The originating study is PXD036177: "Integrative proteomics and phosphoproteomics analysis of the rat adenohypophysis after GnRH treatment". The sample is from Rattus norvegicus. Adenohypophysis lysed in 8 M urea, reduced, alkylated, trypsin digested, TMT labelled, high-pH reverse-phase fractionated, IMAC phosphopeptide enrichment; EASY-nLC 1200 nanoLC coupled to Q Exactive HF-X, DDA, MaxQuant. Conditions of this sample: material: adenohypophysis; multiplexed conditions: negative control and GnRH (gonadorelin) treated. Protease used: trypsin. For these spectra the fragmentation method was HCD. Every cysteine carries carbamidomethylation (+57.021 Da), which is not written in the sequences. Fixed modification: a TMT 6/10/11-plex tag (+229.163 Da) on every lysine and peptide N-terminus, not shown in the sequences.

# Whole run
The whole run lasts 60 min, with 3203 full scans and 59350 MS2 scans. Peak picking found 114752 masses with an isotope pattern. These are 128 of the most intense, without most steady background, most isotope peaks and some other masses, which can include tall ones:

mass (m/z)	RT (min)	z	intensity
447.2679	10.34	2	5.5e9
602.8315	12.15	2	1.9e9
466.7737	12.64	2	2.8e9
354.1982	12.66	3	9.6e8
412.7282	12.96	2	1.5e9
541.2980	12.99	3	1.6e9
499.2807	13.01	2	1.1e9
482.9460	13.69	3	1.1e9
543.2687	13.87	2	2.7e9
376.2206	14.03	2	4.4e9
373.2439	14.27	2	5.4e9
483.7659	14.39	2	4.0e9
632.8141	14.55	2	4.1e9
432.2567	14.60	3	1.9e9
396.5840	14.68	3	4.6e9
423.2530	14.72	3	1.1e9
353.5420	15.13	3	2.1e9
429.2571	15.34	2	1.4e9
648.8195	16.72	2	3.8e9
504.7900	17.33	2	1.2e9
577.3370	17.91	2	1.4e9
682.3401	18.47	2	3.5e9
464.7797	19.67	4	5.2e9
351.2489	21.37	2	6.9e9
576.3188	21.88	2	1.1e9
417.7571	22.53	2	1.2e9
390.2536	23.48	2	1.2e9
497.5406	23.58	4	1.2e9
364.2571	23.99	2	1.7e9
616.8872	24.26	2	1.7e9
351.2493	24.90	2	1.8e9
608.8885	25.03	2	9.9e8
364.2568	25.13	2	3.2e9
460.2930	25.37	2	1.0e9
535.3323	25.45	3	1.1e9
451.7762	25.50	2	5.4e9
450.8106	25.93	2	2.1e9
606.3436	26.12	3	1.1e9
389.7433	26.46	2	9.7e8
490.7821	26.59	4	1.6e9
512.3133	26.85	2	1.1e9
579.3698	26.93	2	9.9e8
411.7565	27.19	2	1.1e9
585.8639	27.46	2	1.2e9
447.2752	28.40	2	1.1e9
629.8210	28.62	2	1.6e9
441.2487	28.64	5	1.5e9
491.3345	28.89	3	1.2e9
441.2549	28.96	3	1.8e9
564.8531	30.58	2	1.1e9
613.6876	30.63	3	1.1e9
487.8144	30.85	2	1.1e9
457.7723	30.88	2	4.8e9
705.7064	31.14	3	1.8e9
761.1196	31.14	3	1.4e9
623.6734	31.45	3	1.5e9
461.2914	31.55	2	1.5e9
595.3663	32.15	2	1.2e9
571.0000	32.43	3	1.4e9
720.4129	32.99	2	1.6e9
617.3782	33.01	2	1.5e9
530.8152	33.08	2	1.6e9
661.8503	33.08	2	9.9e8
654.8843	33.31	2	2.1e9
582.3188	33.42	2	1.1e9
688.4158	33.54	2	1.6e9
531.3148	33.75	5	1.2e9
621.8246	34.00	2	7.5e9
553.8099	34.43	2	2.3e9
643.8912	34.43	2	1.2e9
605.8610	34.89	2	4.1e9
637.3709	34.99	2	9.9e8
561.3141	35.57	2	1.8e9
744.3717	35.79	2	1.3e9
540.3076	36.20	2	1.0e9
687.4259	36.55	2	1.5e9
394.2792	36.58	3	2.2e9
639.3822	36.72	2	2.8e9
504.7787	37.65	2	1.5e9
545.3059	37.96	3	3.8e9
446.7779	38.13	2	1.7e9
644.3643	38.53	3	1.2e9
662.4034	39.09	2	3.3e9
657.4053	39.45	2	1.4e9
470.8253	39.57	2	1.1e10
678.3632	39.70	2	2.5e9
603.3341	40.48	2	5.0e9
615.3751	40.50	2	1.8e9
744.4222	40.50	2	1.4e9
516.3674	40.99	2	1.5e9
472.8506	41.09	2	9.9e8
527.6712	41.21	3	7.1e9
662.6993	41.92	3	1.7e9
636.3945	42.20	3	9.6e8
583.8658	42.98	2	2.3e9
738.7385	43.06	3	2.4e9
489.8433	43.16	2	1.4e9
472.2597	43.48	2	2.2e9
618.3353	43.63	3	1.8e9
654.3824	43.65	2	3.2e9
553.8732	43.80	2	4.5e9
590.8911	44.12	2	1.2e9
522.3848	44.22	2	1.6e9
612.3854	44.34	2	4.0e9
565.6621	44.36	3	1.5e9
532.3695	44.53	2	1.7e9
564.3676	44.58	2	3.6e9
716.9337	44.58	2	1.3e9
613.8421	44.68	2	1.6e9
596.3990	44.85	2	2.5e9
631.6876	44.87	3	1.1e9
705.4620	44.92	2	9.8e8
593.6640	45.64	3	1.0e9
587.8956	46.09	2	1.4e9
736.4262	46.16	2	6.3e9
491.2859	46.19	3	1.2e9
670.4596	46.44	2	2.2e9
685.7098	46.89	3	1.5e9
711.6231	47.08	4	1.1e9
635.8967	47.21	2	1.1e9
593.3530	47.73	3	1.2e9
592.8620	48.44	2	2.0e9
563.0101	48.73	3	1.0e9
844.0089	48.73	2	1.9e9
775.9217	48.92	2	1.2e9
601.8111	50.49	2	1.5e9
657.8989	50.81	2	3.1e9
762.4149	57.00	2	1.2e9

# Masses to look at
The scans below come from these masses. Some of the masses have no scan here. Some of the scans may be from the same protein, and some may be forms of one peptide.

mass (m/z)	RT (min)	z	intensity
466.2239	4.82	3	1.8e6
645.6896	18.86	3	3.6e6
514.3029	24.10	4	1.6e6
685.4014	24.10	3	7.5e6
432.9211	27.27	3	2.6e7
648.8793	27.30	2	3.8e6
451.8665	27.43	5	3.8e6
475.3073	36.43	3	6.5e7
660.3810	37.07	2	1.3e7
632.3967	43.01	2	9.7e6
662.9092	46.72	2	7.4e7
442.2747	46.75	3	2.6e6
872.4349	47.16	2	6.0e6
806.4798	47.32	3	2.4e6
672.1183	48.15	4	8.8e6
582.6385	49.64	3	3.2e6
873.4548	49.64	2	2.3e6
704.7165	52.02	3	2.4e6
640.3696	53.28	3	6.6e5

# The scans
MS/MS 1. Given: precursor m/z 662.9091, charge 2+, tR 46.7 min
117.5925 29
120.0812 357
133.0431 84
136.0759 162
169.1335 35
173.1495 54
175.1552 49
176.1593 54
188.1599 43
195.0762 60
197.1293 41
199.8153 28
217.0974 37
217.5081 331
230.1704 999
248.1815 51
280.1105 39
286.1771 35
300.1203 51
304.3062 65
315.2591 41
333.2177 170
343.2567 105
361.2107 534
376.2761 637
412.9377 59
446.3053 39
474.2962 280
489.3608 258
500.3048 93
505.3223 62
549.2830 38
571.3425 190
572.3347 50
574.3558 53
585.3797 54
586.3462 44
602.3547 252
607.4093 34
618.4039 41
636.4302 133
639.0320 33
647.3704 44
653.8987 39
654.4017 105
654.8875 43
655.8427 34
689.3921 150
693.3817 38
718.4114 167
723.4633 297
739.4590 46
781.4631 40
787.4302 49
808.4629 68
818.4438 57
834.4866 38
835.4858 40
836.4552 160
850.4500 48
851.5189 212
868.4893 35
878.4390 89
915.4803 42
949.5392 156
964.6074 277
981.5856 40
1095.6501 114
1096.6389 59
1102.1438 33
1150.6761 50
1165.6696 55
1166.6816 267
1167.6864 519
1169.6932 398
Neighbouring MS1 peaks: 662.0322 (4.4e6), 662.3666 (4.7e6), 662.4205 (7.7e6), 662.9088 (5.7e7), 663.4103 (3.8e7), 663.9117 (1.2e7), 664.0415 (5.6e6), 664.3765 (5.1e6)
Proposed peptides:
1. MLQSFIK: 0.99
From: ATP synthase subunit ATP5MPL, mitochondrial (Atp5mpl, D3Z9R8)
Ions assigned: 120.08 imm F, 230.17 cleaved tag, 333.22 a1, 361.21 b1, 376.28 y1, 446.31 a2, 474.30 b2, 489.36 y2, 574.36 a3, 602.35 b3, 636.43 y3, 653.90 prec-H2O²⁺, 689.39 b4, 723.46 y4, 808.46 a5, 818.44 b5-H2O, 834.49 y5-NH3, 835.49 y5-NH3 M+1, 836.46 b5, 851.52 y5, 949.54 b6, 964.61 y6

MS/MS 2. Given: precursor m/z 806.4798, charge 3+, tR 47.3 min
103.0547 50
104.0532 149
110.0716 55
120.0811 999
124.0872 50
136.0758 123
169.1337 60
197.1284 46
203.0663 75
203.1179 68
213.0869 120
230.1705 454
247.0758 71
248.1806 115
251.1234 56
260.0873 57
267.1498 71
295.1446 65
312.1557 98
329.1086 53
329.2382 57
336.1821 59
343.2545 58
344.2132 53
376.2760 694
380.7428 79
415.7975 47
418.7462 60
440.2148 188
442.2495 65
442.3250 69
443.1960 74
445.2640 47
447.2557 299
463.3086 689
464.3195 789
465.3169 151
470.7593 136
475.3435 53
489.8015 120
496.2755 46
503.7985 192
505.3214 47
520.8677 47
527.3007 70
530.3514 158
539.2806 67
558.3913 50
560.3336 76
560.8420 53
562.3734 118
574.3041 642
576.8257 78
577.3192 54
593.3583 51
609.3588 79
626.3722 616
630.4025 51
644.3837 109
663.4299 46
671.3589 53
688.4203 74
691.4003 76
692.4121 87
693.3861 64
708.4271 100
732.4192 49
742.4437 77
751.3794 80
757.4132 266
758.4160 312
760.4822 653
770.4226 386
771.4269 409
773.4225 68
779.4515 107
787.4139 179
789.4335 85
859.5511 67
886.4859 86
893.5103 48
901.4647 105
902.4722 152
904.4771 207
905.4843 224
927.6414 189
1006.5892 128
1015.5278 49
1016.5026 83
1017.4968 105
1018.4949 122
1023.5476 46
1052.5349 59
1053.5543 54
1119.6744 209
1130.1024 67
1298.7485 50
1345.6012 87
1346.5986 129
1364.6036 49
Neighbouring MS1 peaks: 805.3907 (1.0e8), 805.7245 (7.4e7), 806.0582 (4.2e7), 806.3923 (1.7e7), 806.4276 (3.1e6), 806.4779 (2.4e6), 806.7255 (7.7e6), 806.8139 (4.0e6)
Proposed peptides:
1. EHLVQGLLPDVQVPTSVK: 0.99
From: Structural maintenance of chromosomes flexible hinge domain containing 1 (Smchd1, A0A8I6GAU4)
Ions assigned: 110.07 imm H, 230.17 cleaved tag, 312.16 internal-PDV, 376.28 y1, 380.74 y5²⁺, 418.75 b5²⁺, 440.21 internal-PDVQ, 447.26 b6²⁺, 475.34 y2, 496.28 b2, 503.80 b7²⁺, 539.28 internal-PDVQV, 560.33 b8²⁺, 562.37 y3, 609.36 b3, 663.43 y4, 708.43 b4, 760.48 y5, 771.43 b12-NH3²⁺, 859.55 y6, 893.51 b6, 1006.59 b7, 1119.67 b8, 1298.75 y10
Likely co-fragmented peptide: NTEPVMDSDGSFFMYSK [z=3] - 445.26 b2, 463.31 y2, 574.30 b3, 626.37 y3, 671.36 b4, 757.41 y4, 770.42 b5, 901.46 b6, 904.48 y5

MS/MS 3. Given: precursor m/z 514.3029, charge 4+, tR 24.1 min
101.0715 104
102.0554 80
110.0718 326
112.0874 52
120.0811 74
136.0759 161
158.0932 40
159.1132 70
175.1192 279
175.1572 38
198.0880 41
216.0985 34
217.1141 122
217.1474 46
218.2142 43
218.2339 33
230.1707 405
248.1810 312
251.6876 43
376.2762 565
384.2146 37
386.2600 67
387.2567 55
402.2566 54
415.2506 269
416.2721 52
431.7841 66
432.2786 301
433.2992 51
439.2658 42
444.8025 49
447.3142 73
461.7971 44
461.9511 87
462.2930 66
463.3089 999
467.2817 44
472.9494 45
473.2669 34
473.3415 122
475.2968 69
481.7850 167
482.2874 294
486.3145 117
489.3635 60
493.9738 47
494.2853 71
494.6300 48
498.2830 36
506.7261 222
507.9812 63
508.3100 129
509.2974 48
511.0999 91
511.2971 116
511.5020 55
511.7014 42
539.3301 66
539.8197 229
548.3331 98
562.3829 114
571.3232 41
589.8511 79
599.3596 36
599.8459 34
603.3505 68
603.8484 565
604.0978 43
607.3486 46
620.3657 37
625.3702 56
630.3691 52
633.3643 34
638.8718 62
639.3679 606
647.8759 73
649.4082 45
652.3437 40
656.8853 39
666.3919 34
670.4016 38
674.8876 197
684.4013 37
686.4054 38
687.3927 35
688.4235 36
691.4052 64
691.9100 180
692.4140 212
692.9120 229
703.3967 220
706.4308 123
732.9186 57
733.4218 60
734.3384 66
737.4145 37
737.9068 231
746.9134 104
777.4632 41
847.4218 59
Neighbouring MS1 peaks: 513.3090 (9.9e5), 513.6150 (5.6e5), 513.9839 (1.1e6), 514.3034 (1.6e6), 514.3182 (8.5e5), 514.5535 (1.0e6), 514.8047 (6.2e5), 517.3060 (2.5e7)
Proposed peptides:
1. KFQSEQAAGSVSK: 0.99
From: Mitochondrial fission 1 protein (Fis1, P84817)
Ions assigned: 101.07 imm Q, 102.06 imm E, 120.08 imm F, 198.09 internal-AGS-H2O, 216.10 internal-AGS, 230.17 cleaved tag, 376.28 y1, 431.78 b3²⁺, 463.31 y2, 475.30 b4²⁺, 539.82 b5²⁺, 562.38 y3, 603.85 b6²⁺, 639.37 b7²⁺, 649.41 y4, 652.34 y11-NH3²⁺, 674.89 b8²⁺, 688.42 y5-H2O, 703.40 b9²⁺, 706.43 y5, 737.91 b10-H2O²⁺, 746.91 b10²⁺, 777.46 y6

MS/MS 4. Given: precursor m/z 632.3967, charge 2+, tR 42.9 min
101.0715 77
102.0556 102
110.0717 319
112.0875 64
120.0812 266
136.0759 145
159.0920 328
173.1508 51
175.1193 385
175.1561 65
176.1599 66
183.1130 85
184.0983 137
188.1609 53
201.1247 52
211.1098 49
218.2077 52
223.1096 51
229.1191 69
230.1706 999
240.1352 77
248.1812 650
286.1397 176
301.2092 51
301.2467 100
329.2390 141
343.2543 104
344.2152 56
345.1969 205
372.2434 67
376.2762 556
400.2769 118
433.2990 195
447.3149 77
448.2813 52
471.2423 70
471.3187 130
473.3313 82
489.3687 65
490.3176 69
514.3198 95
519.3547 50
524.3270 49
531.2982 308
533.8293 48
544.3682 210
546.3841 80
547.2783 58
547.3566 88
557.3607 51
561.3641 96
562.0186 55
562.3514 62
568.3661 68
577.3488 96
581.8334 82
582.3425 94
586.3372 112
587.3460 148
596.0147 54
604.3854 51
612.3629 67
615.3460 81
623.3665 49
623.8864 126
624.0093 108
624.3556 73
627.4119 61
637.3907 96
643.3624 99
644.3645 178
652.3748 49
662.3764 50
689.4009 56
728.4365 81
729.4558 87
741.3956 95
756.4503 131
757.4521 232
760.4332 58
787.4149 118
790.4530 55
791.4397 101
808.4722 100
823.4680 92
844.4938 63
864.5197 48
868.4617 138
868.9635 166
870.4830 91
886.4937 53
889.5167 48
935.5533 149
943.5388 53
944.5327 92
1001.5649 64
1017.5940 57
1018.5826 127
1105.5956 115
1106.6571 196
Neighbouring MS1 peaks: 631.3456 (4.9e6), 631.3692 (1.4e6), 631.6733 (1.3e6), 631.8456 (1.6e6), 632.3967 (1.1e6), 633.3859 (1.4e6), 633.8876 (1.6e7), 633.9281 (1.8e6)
Proposed peptides:
1. AAAALFGGK: 0.90
From: Serine/threonine-protein kinase PLK2 (Plk2, Q9R012)
Ions assigned: 120.08 imm F, 230.17 cleaved tag, 301.21 b1, 372.24 b2, 376.28 y1, 433.30 y2, 490.32 y3, 514.32 b4, 623.89 prec-NH3²⁺, 627.41 b5, 637.39 y4, 756.45 b6-H2O

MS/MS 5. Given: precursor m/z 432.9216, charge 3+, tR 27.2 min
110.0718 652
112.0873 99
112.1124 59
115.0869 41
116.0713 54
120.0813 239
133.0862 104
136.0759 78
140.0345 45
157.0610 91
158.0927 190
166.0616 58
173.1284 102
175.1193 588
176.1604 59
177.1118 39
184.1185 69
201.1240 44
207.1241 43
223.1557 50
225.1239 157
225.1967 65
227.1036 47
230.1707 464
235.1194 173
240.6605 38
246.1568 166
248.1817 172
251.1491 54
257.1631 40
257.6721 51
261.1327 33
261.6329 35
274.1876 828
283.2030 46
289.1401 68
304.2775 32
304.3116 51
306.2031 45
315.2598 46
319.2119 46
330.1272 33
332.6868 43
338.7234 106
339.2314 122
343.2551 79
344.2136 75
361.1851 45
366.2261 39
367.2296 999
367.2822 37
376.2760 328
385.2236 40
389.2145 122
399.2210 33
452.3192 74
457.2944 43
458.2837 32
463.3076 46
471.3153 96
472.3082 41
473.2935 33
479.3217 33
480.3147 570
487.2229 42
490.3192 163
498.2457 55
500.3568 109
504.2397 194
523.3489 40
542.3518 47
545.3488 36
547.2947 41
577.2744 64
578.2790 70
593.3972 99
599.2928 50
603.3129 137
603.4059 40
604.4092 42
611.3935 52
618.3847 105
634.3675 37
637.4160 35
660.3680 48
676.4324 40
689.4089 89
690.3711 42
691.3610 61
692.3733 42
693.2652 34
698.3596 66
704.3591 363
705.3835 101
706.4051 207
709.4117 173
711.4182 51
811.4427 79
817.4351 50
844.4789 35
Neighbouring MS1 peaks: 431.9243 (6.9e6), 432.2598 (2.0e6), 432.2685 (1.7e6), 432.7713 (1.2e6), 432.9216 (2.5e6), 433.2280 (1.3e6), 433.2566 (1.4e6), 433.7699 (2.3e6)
Proposed peptides:
1. HILTVDDVR: 0.99
From: UDP-glucose glycoprotein glucosyltransferase 2 (ENSRNOG00000063112, A0A8I6AAP2)
Ions assigned: 110.07 imm H, 112.09 imm R-NH3, 158.09 y1-NH3, 173.13 internal-TV-CO, 175.12 y1, 184.12 b1²⁺, 201.12 internal-TV, 230.17 cleaved tag, 240.66 b2²⁺, 257.16 y2-NH3, 274.19 y2, 330.13 internal-VDD, 338.72 b4-H2O²⁺, 339.23 a1, 367.23 b1, 389.21 y3, 452.32 a2, 480.31 b2, 504.24 y4, 593.40 b3, 603.31 y5, 676.43 b4-H2O, 704.36 y6, 817.44 y7

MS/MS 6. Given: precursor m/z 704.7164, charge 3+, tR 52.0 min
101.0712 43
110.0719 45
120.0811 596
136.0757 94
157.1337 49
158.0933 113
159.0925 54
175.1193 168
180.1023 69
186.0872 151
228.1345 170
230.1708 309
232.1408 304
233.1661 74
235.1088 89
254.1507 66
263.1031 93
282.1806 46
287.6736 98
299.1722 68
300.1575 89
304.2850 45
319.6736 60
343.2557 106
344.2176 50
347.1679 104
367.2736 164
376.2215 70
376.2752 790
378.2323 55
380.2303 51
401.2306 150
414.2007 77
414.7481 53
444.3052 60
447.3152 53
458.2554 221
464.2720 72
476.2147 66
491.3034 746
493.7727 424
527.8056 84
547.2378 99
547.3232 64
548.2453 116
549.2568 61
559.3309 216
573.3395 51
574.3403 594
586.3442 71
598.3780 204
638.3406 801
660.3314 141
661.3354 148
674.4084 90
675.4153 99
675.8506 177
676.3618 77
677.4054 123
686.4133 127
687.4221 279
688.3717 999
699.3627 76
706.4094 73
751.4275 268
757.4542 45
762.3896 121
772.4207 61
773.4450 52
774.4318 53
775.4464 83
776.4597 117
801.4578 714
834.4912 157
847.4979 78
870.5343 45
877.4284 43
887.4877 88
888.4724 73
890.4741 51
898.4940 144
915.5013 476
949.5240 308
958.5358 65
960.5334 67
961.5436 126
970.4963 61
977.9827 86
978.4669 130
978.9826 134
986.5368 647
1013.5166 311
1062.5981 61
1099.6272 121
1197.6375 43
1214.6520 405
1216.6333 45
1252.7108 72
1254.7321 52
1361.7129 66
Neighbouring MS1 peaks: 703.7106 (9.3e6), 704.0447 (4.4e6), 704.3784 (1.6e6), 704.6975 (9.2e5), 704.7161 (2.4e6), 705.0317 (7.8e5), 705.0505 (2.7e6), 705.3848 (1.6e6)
Proposed peptides:
1. ITDEINAIDFLM(+15.99)DK: 0.99
From: UDP-glucose glycoprotein glucosyltransferase 2 (ENSRNOG00000063112, A0A8I6AAP2)
Ions assigned: 120.08 imm F, 158.09 internal-NA-CO, 186.09 internal-NA, 228.13 internal-IN, 230.17 cleaved tag, 235.11 internal-DF-CO, 263.10 internal-DF, 287.67 y3-CH4SO²⁺, 299.17 internal-INA, 300.16 internal-AID, 319.67 y3²⁺, 343.26 b1, 344.22 y4-CH4SO²⁺, 376.22 y4²⁺, 376.28 y1, 414.20 internal-NAID, 444.31 b2, 491.30 y2, 559.33 b3, 574.34 y3-CH4SO, 638.34 y3, 687.42 y4-CH4SO, 688.37 b4, 751.43 y4, 801.46 b5, 834.49 y5-CH4SO, 898.49 y5, 915.50 b6, 949.52 y6-CH4SO, 986.54 b7, 1013.52 y6, 1099.63 b8, 1197.64 y8, 1214.65 b9, 1361.71 b10

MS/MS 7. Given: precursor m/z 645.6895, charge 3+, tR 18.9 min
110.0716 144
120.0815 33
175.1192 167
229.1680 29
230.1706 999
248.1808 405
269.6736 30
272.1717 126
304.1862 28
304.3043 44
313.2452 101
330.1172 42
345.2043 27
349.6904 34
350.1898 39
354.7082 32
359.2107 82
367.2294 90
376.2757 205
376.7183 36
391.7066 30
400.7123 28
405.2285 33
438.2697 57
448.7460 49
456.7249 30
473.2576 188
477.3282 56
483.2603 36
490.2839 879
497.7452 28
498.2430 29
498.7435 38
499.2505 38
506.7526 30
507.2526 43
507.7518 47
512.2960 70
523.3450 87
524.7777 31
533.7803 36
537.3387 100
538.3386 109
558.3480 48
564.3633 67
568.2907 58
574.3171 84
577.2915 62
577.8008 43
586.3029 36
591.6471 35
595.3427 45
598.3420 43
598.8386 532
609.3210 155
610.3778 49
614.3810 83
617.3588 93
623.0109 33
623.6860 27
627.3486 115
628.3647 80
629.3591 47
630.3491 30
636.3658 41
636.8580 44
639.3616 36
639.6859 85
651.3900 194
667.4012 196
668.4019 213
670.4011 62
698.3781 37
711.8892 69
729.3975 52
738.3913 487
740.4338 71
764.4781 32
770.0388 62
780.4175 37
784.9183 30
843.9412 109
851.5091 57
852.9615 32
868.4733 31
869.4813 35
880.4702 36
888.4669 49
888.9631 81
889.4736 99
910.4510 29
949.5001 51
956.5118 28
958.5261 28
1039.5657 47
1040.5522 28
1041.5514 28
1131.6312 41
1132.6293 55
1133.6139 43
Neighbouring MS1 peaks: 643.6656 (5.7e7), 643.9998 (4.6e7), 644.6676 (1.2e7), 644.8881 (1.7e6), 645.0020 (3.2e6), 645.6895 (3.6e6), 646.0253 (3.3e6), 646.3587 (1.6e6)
Proposed peptides:
1. ISQHGGSSTSLSSTK: 0.90
From: Serine/threonine-protein kinase DCLK1 (Dclk1, A0A8I5ZWQ8)
Ions assigned: 110.07 imm H, 230.17 cleaved tag, 376.28 y1, 376.72 b5²⁺, 405.23 b6²⁺, 448.75 b7²⁺, 477.33 y2, 483.26 b8-H2O²⁺, 533.78 b9-H2O²⁺, 558.35 b3, 564.36 y3, 577.29 b10-H2O²⁺, 586.30 b10²⁺, 639.69 prec-H2O³⁺, 651.39 y4, 764.48 y5, 851.51 y6

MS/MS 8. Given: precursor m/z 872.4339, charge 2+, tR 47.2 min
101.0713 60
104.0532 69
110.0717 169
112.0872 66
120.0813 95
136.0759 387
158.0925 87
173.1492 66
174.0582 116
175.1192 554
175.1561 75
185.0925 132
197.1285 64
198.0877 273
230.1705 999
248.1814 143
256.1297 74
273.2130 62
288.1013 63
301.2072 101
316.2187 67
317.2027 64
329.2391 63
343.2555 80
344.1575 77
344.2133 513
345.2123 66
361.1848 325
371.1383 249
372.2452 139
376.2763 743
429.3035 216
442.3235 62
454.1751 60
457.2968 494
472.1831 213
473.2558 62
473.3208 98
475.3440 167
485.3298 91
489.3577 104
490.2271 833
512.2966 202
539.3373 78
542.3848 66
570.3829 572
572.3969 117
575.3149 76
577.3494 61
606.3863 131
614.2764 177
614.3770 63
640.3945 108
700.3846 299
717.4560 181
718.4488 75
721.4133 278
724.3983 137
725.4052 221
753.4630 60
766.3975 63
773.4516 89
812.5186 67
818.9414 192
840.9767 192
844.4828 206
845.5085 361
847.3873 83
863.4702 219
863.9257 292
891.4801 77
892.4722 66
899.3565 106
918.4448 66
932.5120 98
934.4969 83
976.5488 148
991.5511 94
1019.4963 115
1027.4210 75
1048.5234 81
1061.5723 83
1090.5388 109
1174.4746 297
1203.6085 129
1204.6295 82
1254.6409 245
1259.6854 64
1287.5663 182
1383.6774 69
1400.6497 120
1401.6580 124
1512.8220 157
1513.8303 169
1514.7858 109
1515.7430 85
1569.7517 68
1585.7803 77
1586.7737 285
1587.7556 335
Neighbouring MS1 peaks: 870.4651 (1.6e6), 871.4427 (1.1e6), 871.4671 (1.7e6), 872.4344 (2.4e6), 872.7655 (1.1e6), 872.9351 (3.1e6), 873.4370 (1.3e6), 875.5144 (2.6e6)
Proposed peptides:
1. NLIFQMYDEGER: 0.99
From: Structural maintenance of chromosomes flexible hinge domain containing 1 (Smchd1, A0A8I6GAU4)
Ions assigned: 101.07 imm Q, 104.05 imm M, 112.09 imm R-NH3, 120.08 imm F, 136.08 imm Y, 158.09 y1-NH3, 175.12 y1, 230.17 cleaved tag, 316.22 a1, 344.16 y3-NH3, 344.21 b1, 361.18 y3, 429.30 a2, 457.30 b2, 490.23 y4, 542.38 a3, 570.38 b3, 717.46 b4, 845.51 b5, 863.93 prec-NH3²⁺, 899.36 y7, 976.55 b6, 1027.42 y8, 1174.47 y9, 1254.64 b8, 1287.57 y10, 1383.68 b9, 1400.65 y11, 1401.66 y11 M+1, 1569.75 b11

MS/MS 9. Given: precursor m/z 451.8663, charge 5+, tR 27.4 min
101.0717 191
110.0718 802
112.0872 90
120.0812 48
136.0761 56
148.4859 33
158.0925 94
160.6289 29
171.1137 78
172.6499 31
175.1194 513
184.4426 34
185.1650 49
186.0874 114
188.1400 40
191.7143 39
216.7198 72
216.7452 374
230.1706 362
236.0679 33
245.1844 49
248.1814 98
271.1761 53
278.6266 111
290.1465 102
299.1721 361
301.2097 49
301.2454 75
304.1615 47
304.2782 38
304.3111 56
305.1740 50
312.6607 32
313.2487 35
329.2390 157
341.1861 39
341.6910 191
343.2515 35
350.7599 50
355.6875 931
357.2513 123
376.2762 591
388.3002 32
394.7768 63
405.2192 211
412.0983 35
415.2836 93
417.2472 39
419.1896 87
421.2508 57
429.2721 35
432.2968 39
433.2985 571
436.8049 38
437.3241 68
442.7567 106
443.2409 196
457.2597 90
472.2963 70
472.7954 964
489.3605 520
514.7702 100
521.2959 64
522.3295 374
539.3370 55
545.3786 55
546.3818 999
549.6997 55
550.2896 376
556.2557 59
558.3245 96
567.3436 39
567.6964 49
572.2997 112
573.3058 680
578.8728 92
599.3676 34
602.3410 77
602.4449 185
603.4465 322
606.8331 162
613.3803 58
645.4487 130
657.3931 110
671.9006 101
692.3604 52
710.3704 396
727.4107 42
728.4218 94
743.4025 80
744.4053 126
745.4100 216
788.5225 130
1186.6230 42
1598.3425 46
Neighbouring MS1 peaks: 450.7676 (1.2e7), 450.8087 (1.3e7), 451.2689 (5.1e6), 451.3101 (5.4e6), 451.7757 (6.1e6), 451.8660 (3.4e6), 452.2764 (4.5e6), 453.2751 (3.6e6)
Proposed peptides:
1. IKEDVLADKHEDR: 0.99
From: UDP-glucose glycoprotein glucosyltransferase 2 (ENSRNOG00000063112, A0A8I6AAP2)
Ions assigned: 110.07 imm H, 112.09 imm R-NH3, 158.09 y1-NH3, 175.12 y1, 186.09 y4³⁺, 230.17 cleaved tag, 278.63 y4²⁺, 290.15 y2, 305.17 y5³⁺, 343.25 b1, 350.76 b2²⁺, 415.28 b3²⁺, 419.19 y3, 457.26 y5²⁺, 472.80 b4²⁺, 514.77 y6²⁺, 522.33 b5²⁺, 550.29 y7²⁺, 578.87 b6²⁺, 606.83 y8²⁺, 671.90 b8²⁺
Likely co-fragmented peptide: EVDHVLGK [z=3] - 376.28 y1, 433.30 y2, 546.38 y3, 573.31 b3, 645.45 y4, 710.37 b4

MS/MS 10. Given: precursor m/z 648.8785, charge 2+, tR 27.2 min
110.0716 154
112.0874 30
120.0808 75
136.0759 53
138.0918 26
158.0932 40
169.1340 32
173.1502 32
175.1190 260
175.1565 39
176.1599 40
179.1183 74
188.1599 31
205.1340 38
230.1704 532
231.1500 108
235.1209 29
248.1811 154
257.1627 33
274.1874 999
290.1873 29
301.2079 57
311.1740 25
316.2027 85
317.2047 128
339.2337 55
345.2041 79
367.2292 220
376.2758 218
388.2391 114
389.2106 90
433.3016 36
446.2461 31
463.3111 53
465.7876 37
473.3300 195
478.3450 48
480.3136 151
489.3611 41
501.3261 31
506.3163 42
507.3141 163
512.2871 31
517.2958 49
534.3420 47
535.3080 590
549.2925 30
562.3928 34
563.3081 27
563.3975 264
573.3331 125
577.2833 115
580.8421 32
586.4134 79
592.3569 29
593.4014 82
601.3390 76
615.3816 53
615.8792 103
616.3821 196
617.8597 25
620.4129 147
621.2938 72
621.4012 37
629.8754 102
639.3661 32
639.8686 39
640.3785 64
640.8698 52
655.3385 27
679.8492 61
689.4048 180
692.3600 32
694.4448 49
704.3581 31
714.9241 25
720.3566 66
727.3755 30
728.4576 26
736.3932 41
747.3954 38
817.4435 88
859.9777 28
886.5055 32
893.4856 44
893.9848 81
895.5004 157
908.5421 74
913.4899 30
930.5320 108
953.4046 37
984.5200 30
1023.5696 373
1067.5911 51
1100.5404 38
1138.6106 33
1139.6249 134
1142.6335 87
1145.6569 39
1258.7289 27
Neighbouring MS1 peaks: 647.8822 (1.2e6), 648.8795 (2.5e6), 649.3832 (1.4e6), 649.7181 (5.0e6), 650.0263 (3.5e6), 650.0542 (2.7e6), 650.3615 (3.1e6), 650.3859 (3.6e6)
Same neutral mass as scan 5, at another charge and at about the same time. The peaks in common include scan 5's b1, b2, b3, y1, y2, y3, y6 and y7.
Proposed peptides:
1. HILTVDDVR: 0.99
From: UDP-glucose glycoprotein glucosyltransferase 2 (ENSRNOG00000063112, A0A8I6AAP2)
Ions assigned: 110.07 imm H, 112.09 imm R-NH3, 158.09 y1-NH3, 175.12 y1, 230.17 cleaved tag, 257.16 y2-NH3, 274.19 y2, 339.23 a1, 367.23 b1, 389.21 y3, 480.31 b2, 512.29 b7²⁺, 593.40 b3, 639.87 prec-H2O²⁺, 694.44 b4, 704.36 y6, 817.44 y7, 908.54 b6, 930.53 y8, 1023.57 b7

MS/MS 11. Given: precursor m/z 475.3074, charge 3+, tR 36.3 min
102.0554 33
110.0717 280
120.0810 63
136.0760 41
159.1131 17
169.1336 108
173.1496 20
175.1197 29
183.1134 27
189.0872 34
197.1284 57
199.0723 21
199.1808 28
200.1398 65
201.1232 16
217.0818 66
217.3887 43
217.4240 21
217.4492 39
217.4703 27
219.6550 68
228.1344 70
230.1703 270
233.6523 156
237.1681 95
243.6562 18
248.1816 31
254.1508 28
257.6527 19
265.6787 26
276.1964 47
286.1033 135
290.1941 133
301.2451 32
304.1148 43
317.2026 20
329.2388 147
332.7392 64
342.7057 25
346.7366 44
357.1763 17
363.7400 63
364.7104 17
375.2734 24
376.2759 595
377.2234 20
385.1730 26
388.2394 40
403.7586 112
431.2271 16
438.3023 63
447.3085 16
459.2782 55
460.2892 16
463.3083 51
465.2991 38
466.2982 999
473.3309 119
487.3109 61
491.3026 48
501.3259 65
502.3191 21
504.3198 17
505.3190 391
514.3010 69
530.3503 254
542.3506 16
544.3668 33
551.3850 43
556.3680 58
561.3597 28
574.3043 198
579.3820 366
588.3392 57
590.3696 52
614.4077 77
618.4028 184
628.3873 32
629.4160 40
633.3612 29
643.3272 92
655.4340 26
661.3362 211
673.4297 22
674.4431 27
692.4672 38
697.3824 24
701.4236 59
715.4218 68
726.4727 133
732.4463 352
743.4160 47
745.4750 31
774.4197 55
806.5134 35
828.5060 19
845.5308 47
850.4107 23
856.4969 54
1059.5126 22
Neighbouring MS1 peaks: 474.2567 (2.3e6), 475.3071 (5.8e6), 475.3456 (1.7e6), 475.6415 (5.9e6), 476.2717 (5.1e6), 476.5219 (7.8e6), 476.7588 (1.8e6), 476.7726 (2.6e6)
Proposed peptides:
1. VLHLNEIK: 0.25
Ions assigned: 102.06 imm E, 110.07 imm H, 230.17 cleaved tag, 290.19 b3²⁺, 301.25 a1, 329.24 b1, 346.74 b4²⁺, 357.18 internal-LNE, 376.28 y1, 403.76 b5²⁺, 459.28 b6-H2O²⁺, 551.39 a3, 579.38 b3, 618.40 y3, 692.47 b4, 715.42 y4-NH3, 732.45 y4, 806.51 b5, 828.51 y5-NH3, 845.53 y5
Likely co-fragmented peptide: SAADSISESVPVGPK [z=4] - 388.24 b2, 473.33 y2, 530.35 y3, 574.30 b4, 629.42 y4, 661.34 b5, 726.47 y5, 774.42 b6

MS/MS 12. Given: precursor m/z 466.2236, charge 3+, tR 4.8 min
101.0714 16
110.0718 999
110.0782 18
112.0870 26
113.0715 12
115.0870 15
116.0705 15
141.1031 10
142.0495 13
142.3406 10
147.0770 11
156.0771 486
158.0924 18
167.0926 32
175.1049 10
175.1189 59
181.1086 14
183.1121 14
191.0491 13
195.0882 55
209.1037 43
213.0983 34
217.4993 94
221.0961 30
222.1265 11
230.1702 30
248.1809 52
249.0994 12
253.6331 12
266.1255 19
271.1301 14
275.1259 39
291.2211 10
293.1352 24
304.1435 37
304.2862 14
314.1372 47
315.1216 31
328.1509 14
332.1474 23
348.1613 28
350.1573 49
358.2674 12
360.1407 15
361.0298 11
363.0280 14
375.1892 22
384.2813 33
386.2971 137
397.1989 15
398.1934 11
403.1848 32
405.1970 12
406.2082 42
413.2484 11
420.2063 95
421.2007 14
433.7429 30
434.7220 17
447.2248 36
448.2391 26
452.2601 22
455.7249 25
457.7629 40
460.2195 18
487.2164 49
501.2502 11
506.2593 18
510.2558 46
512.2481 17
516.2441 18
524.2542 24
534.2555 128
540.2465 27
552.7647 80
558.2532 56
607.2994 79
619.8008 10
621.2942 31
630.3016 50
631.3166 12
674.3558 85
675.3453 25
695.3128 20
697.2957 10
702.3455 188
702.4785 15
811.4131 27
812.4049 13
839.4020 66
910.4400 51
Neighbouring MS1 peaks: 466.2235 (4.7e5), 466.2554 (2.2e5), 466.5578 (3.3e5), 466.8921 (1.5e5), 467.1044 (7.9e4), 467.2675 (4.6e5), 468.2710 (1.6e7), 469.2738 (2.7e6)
Proposed peptides:
1. GCSPAHAHGHH: 0.99
From: ATP synthase subunit ATP5MPL, mitochondrial (Atp5mpl, D3Z9R8)
Ions assigned: 110.07 imm H, 156.08 y1, 167.09 internal-HG-CO, 181.11 internal-AH-CO, 195.09 internal-HG, 209.10 internal-AH, 230.17 cleaved tag, 266.13 internal-AHG, 275.13 y2-H2O, 293.14 y2, 332.15 y3-H2O, 348.16 y6²⁺, 350.16 y3, 403.18 internal-HAHG, 420.21 b6²⁺, 447.22 b2, 455.72 b7²⁺, 460.22 prec-H2O³⁺, 487.22 y4, 506.26 a3, 516.24 b3-H2O, 524.25 b8²⁺, 534.26 b3, 552.76 b9²⁺, 558.25 y5, 621.29 b10²⁺, 695.31 y6, 702.35 b5, 811.41 a6, 839.40 b6, 910.44 b7

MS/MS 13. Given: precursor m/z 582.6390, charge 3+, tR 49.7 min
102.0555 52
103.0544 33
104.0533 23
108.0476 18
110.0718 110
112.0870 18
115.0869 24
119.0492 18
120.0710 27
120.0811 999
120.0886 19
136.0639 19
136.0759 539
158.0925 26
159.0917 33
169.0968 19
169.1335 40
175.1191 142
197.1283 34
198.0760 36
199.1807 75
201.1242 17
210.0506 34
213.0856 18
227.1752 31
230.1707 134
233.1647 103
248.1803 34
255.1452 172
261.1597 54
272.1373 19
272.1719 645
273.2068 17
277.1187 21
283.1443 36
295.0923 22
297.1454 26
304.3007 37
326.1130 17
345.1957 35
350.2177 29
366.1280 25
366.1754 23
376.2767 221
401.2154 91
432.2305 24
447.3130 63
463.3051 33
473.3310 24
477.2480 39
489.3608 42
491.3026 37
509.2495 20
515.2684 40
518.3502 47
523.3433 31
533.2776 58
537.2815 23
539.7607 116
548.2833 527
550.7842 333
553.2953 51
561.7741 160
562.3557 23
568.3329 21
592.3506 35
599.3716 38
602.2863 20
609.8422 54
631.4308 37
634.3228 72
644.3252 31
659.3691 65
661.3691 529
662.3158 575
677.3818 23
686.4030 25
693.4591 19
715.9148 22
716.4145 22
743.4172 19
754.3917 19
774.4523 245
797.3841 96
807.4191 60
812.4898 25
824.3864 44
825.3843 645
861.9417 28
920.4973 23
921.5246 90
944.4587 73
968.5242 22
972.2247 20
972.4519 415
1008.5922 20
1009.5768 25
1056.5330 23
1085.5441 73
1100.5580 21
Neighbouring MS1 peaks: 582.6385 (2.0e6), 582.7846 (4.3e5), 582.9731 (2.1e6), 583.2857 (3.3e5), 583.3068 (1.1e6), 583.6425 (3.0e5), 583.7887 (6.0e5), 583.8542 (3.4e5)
Proposed peptides:
1. DSTEYFIIFEPR: 0.99
From: Structural maintenance of chromosomes flexible hinge domain containing 1 (Smchd1, A0A8I6GAU4)
Ions assigned: 102.06 imm E, 112.09 imm R-NH3, 120.08 imm F, 136.08 imm Y, 158.09 y1-NH3, 175.12 y1, 199.18 internal-II-CO, 227.18 internal-II, 230.17 cleaved tag, 233.16 internal-FI-CO, 255.15 y2-NH3, 261.16 internal-FI, 272.17 y2, 277.12 internal-FE, 345.20 b1, 401.22 y3, 432.23 b2, 515.27 b3-H2O, 533.28 b3, 548.28 y4, 634.32 a4, 661.37 y5, 662.32 b4, 774.45 y6, 797.38 a5, 825.38 b5, 921.52 y7, 944.46 a6, 972.45 b6, 1085.54 b7

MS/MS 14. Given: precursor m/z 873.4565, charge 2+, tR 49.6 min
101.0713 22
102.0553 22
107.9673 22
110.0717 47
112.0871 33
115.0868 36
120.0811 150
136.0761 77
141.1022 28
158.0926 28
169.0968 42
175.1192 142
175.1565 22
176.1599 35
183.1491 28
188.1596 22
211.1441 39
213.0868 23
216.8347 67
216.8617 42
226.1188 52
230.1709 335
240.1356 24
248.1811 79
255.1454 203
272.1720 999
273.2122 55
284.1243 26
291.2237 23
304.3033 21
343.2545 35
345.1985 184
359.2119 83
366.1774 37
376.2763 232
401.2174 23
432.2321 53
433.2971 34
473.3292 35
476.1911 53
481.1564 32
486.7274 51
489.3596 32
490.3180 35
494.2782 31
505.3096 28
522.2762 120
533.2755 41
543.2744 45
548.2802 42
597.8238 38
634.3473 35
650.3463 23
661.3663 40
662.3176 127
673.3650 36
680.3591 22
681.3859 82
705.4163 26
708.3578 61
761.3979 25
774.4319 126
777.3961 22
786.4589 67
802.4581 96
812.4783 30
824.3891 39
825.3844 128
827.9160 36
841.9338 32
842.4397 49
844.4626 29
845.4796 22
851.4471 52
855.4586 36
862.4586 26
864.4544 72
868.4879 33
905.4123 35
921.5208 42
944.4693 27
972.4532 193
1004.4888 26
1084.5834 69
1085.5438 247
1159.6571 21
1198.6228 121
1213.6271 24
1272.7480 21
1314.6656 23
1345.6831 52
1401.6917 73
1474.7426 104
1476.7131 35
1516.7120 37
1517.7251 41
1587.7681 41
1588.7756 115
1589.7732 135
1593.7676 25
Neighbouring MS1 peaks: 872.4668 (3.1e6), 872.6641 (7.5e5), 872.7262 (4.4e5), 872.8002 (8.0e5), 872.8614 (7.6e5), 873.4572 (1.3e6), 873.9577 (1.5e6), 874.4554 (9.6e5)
The same neutral mass as scan 13, in a different charge state and at about the same time. Shared peaks include scan 13's b6, b7, y1, y2, y3, y4, y5 and y7.
Proposed peptides:
1. DSTEYFIIFEPR: 0.99
From: Structural maintenance of chromosomes flexible hinge domain containing 1 (Smchd1, A0A8I6GAU4)
Ions assigned: 102.06 imm E, 112.09 imm R-NH3, 120.08 imm F, 136.08 imm Y, 158.09 y1-NH3, 175.12 y1, 230.17 cleaved tag, 255.15 y2-NH3, 272.17 y2, 345.20 b1, 401.22 y3, 432.23 b2, 533.28 b3, 548.28 y4, 661.37 y5, 662.32 b4, 825.38 b5, 864.45 prec-H2O²⁺, 921.52 y7, 972.45 b6, 1084.58 y8, 1085.54 b7, 1198.62 b8, 1213.63 y9, 1314.67 y10, 1345.68 b9, 1401.69 y11, 1474.74 b10

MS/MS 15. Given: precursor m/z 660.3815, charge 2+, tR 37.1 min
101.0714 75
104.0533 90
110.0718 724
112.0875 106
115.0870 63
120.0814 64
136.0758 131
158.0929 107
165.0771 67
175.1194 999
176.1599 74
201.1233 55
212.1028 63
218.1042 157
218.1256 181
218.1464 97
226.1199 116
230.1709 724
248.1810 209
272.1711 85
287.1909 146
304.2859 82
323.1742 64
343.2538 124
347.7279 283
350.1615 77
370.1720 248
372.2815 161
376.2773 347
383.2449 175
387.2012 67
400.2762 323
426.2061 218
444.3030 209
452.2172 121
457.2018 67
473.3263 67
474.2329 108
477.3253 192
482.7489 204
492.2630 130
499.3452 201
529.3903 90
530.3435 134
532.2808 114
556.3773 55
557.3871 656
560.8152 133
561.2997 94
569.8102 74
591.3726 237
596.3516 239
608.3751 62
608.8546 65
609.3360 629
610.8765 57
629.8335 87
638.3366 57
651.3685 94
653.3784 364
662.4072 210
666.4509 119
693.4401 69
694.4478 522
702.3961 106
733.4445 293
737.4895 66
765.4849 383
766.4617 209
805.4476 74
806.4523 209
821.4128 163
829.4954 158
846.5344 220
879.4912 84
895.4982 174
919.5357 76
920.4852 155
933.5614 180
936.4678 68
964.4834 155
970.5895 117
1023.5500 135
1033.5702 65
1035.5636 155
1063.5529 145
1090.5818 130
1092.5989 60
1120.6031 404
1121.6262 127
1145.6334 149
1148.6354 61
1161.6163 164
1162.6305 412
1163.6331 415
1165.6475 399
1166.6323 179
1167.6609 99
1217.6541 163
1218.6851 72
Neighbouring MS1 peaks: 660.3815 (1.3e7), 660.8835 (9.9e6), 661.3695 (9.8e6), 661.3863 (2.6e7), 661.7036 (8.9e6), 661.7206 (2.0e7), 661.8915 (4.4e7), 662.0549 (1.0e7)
Proposed peptides:
1. GIVYAISPDR: 0.99
From: Serine/threonine-protein kinase DCLK1 (Dclk1, A0A8I5ZWQ8)
Ions assigned: 112.09 imm R-NH3, 136.08 imm Y, 158.09 y1-NH3, 175.12 y1, 230.17 cleaved tag, 287.19 b1, 370.17 y3-NH3, 372.28 a2, 387.20 y3, 400.28 b2, 457.20 y4-NH3, 474.23 y4, 499.35 b3, 651.37 prec-H2O²⁺, 662.41 b4, 733.44 b5, 821.41 y7, 846.53 b6, 920.49 y8, 933.56 b7, 1033.57 y9, 1145.63 b9

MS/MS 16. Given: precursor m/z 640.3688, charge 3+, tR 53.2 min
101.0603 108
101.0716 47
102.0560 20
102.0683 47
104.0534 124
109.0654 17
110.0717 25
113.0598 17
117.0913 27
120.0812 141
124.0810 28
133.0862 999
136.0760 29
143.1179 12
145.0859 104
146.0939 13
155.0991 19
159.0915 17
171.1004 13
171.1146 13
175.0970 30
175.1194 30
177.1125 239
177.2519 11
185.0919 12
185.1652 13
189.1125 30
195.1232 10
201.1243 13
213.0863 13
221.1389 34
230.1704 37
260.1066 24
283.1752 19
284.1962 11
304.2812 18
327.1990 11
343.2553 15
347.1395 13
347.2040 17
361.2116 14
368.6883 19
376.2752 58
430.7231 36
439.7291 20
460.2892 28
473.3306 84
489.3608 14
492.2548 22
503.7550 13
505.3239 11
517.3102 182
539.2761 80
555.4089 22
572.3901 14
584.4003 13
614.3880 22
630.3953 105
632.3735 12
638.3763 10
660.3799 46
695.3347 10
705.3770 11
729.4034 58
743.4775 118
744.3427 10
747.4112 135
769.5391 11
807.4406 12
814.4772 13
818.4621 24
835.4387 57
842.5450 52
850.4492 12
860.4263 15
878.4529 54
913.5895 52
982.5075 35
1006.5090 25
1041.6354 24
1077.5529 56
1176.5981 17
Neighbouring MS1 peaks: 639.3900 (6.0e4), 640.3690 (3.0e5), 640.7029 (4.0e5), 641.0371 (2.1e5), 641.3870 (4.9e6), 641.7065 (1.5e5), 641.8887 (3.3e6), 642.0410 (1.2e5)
Proposed peptides:
1. LSTESMQAVILGLTAR: 0.99
From: Leucine-rich repeat-containing protein 14 (Lrrc14, Q569B5)
Ions assigned: 101.07 imm Q, 102.06 imm E, 104.05 imm M, 175.12 y1, 230.17 cleaved tag, 284.20 internal-AVI, 343.26 b1, 347.14 internal-SMQ, 347.20 y3, 460.29 y4, 517.31 y5, 630.40 y6, 660.38 b4, 729.40 b5-H2O, 743.48 y7, 747.41 b5, 842.55 y8, 878.45 b6, 913.59 y9, 1006.51 b7, 1041.64 y10, 1077.55 b8

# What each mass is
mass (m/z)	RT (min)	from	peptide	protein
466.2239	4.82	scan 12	GCSPAHAHGHH	Atp5mpl
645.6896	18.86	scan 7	ISQHGGSSTSLSSTK	Dclk1
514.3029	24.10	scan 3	KFQSEQAAGSVSK	Fis1
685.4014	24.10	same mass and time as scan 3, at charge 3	KFQSEQAAGSVSK	Fis1
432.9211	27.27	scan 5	HILTVDDVR	UDP-glucose glycoprotein glucosyltransferase 2 (A0A8I6AAP2)
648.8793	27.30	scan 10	HILTVDDVR	UDP-glucose glycoprotein glucosyltransferase 2 (A0A8I6AAP2)
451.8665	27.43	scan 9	IKEDVLADKHEDR	UDP-glucose glycoprotein glucosyltransferase 2 (A0A8I6AAP2)
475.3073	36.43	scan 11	VLHLNEIK (only a guess)	-
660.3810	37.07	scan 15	GIVYAISPDR	Dclk1
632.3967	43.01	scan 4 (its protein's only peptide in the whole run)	AAAALFGGK	Plk2 (rests on one peptide)
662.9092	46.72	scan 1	MLQSFIK	Atp5mpl
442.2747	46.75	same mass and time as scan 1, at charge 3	MLQSFIK	Atp5mpl
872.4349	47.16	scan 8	NLIFQMYDEGER	Smchd1
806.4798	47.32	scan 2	EHLVQGLLPDVQVPTSVK	Smchd1
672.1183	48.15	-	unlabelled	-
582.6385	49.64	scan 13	DSTEYFIIFEPR	Smchd1
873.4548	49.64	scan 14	DSTEYFIIFEPR	Smchd1
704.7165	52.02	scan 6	ITDEINAIDFLM(+15.99)DK	UDP-glucose glycoprotein glucosyltransferase 2 (A0A8I6AAP2)
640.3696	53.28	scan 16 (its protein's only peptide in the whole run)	LSTESMQAVILGLTAR	Lrrc14 (rests on one peptide)

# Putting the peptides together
- Scans 1 and 12: 2 peptides of ATP synthase subunit ATP5MPL, mitochondrial (Atp5mpl, D3Z9R8). These scans cover residues 1-7 and 50-60 of its 60 residues.
- Scans 2, 8, 13 and 14: 3 peptides of Structural maintenance of chromosomes flexible hinge domain containing 1 (Smchd1, A0A8I6GAU4). These scans cover residues 1154-1165, 1188-1205 and 1671-1682 of its 2092 residues.
- Scans 5, 6, 9 and 10: 3 peptides of UDP-glucose glycoprotein glucosyltransferase 2 (ENSRNOG00000063112, A0A8I6AAP2). These scans cover residues 576-584, 669-682 and 1200-1212 of its 1519 residues.
- Scans 7 and 15: 2 peptides of Serine/threonine-protein kinase DCLK1 (Dclk1, A0A8I5ZWQ8). These scans cover residues 71-80 and 346-360 of its 756 residues.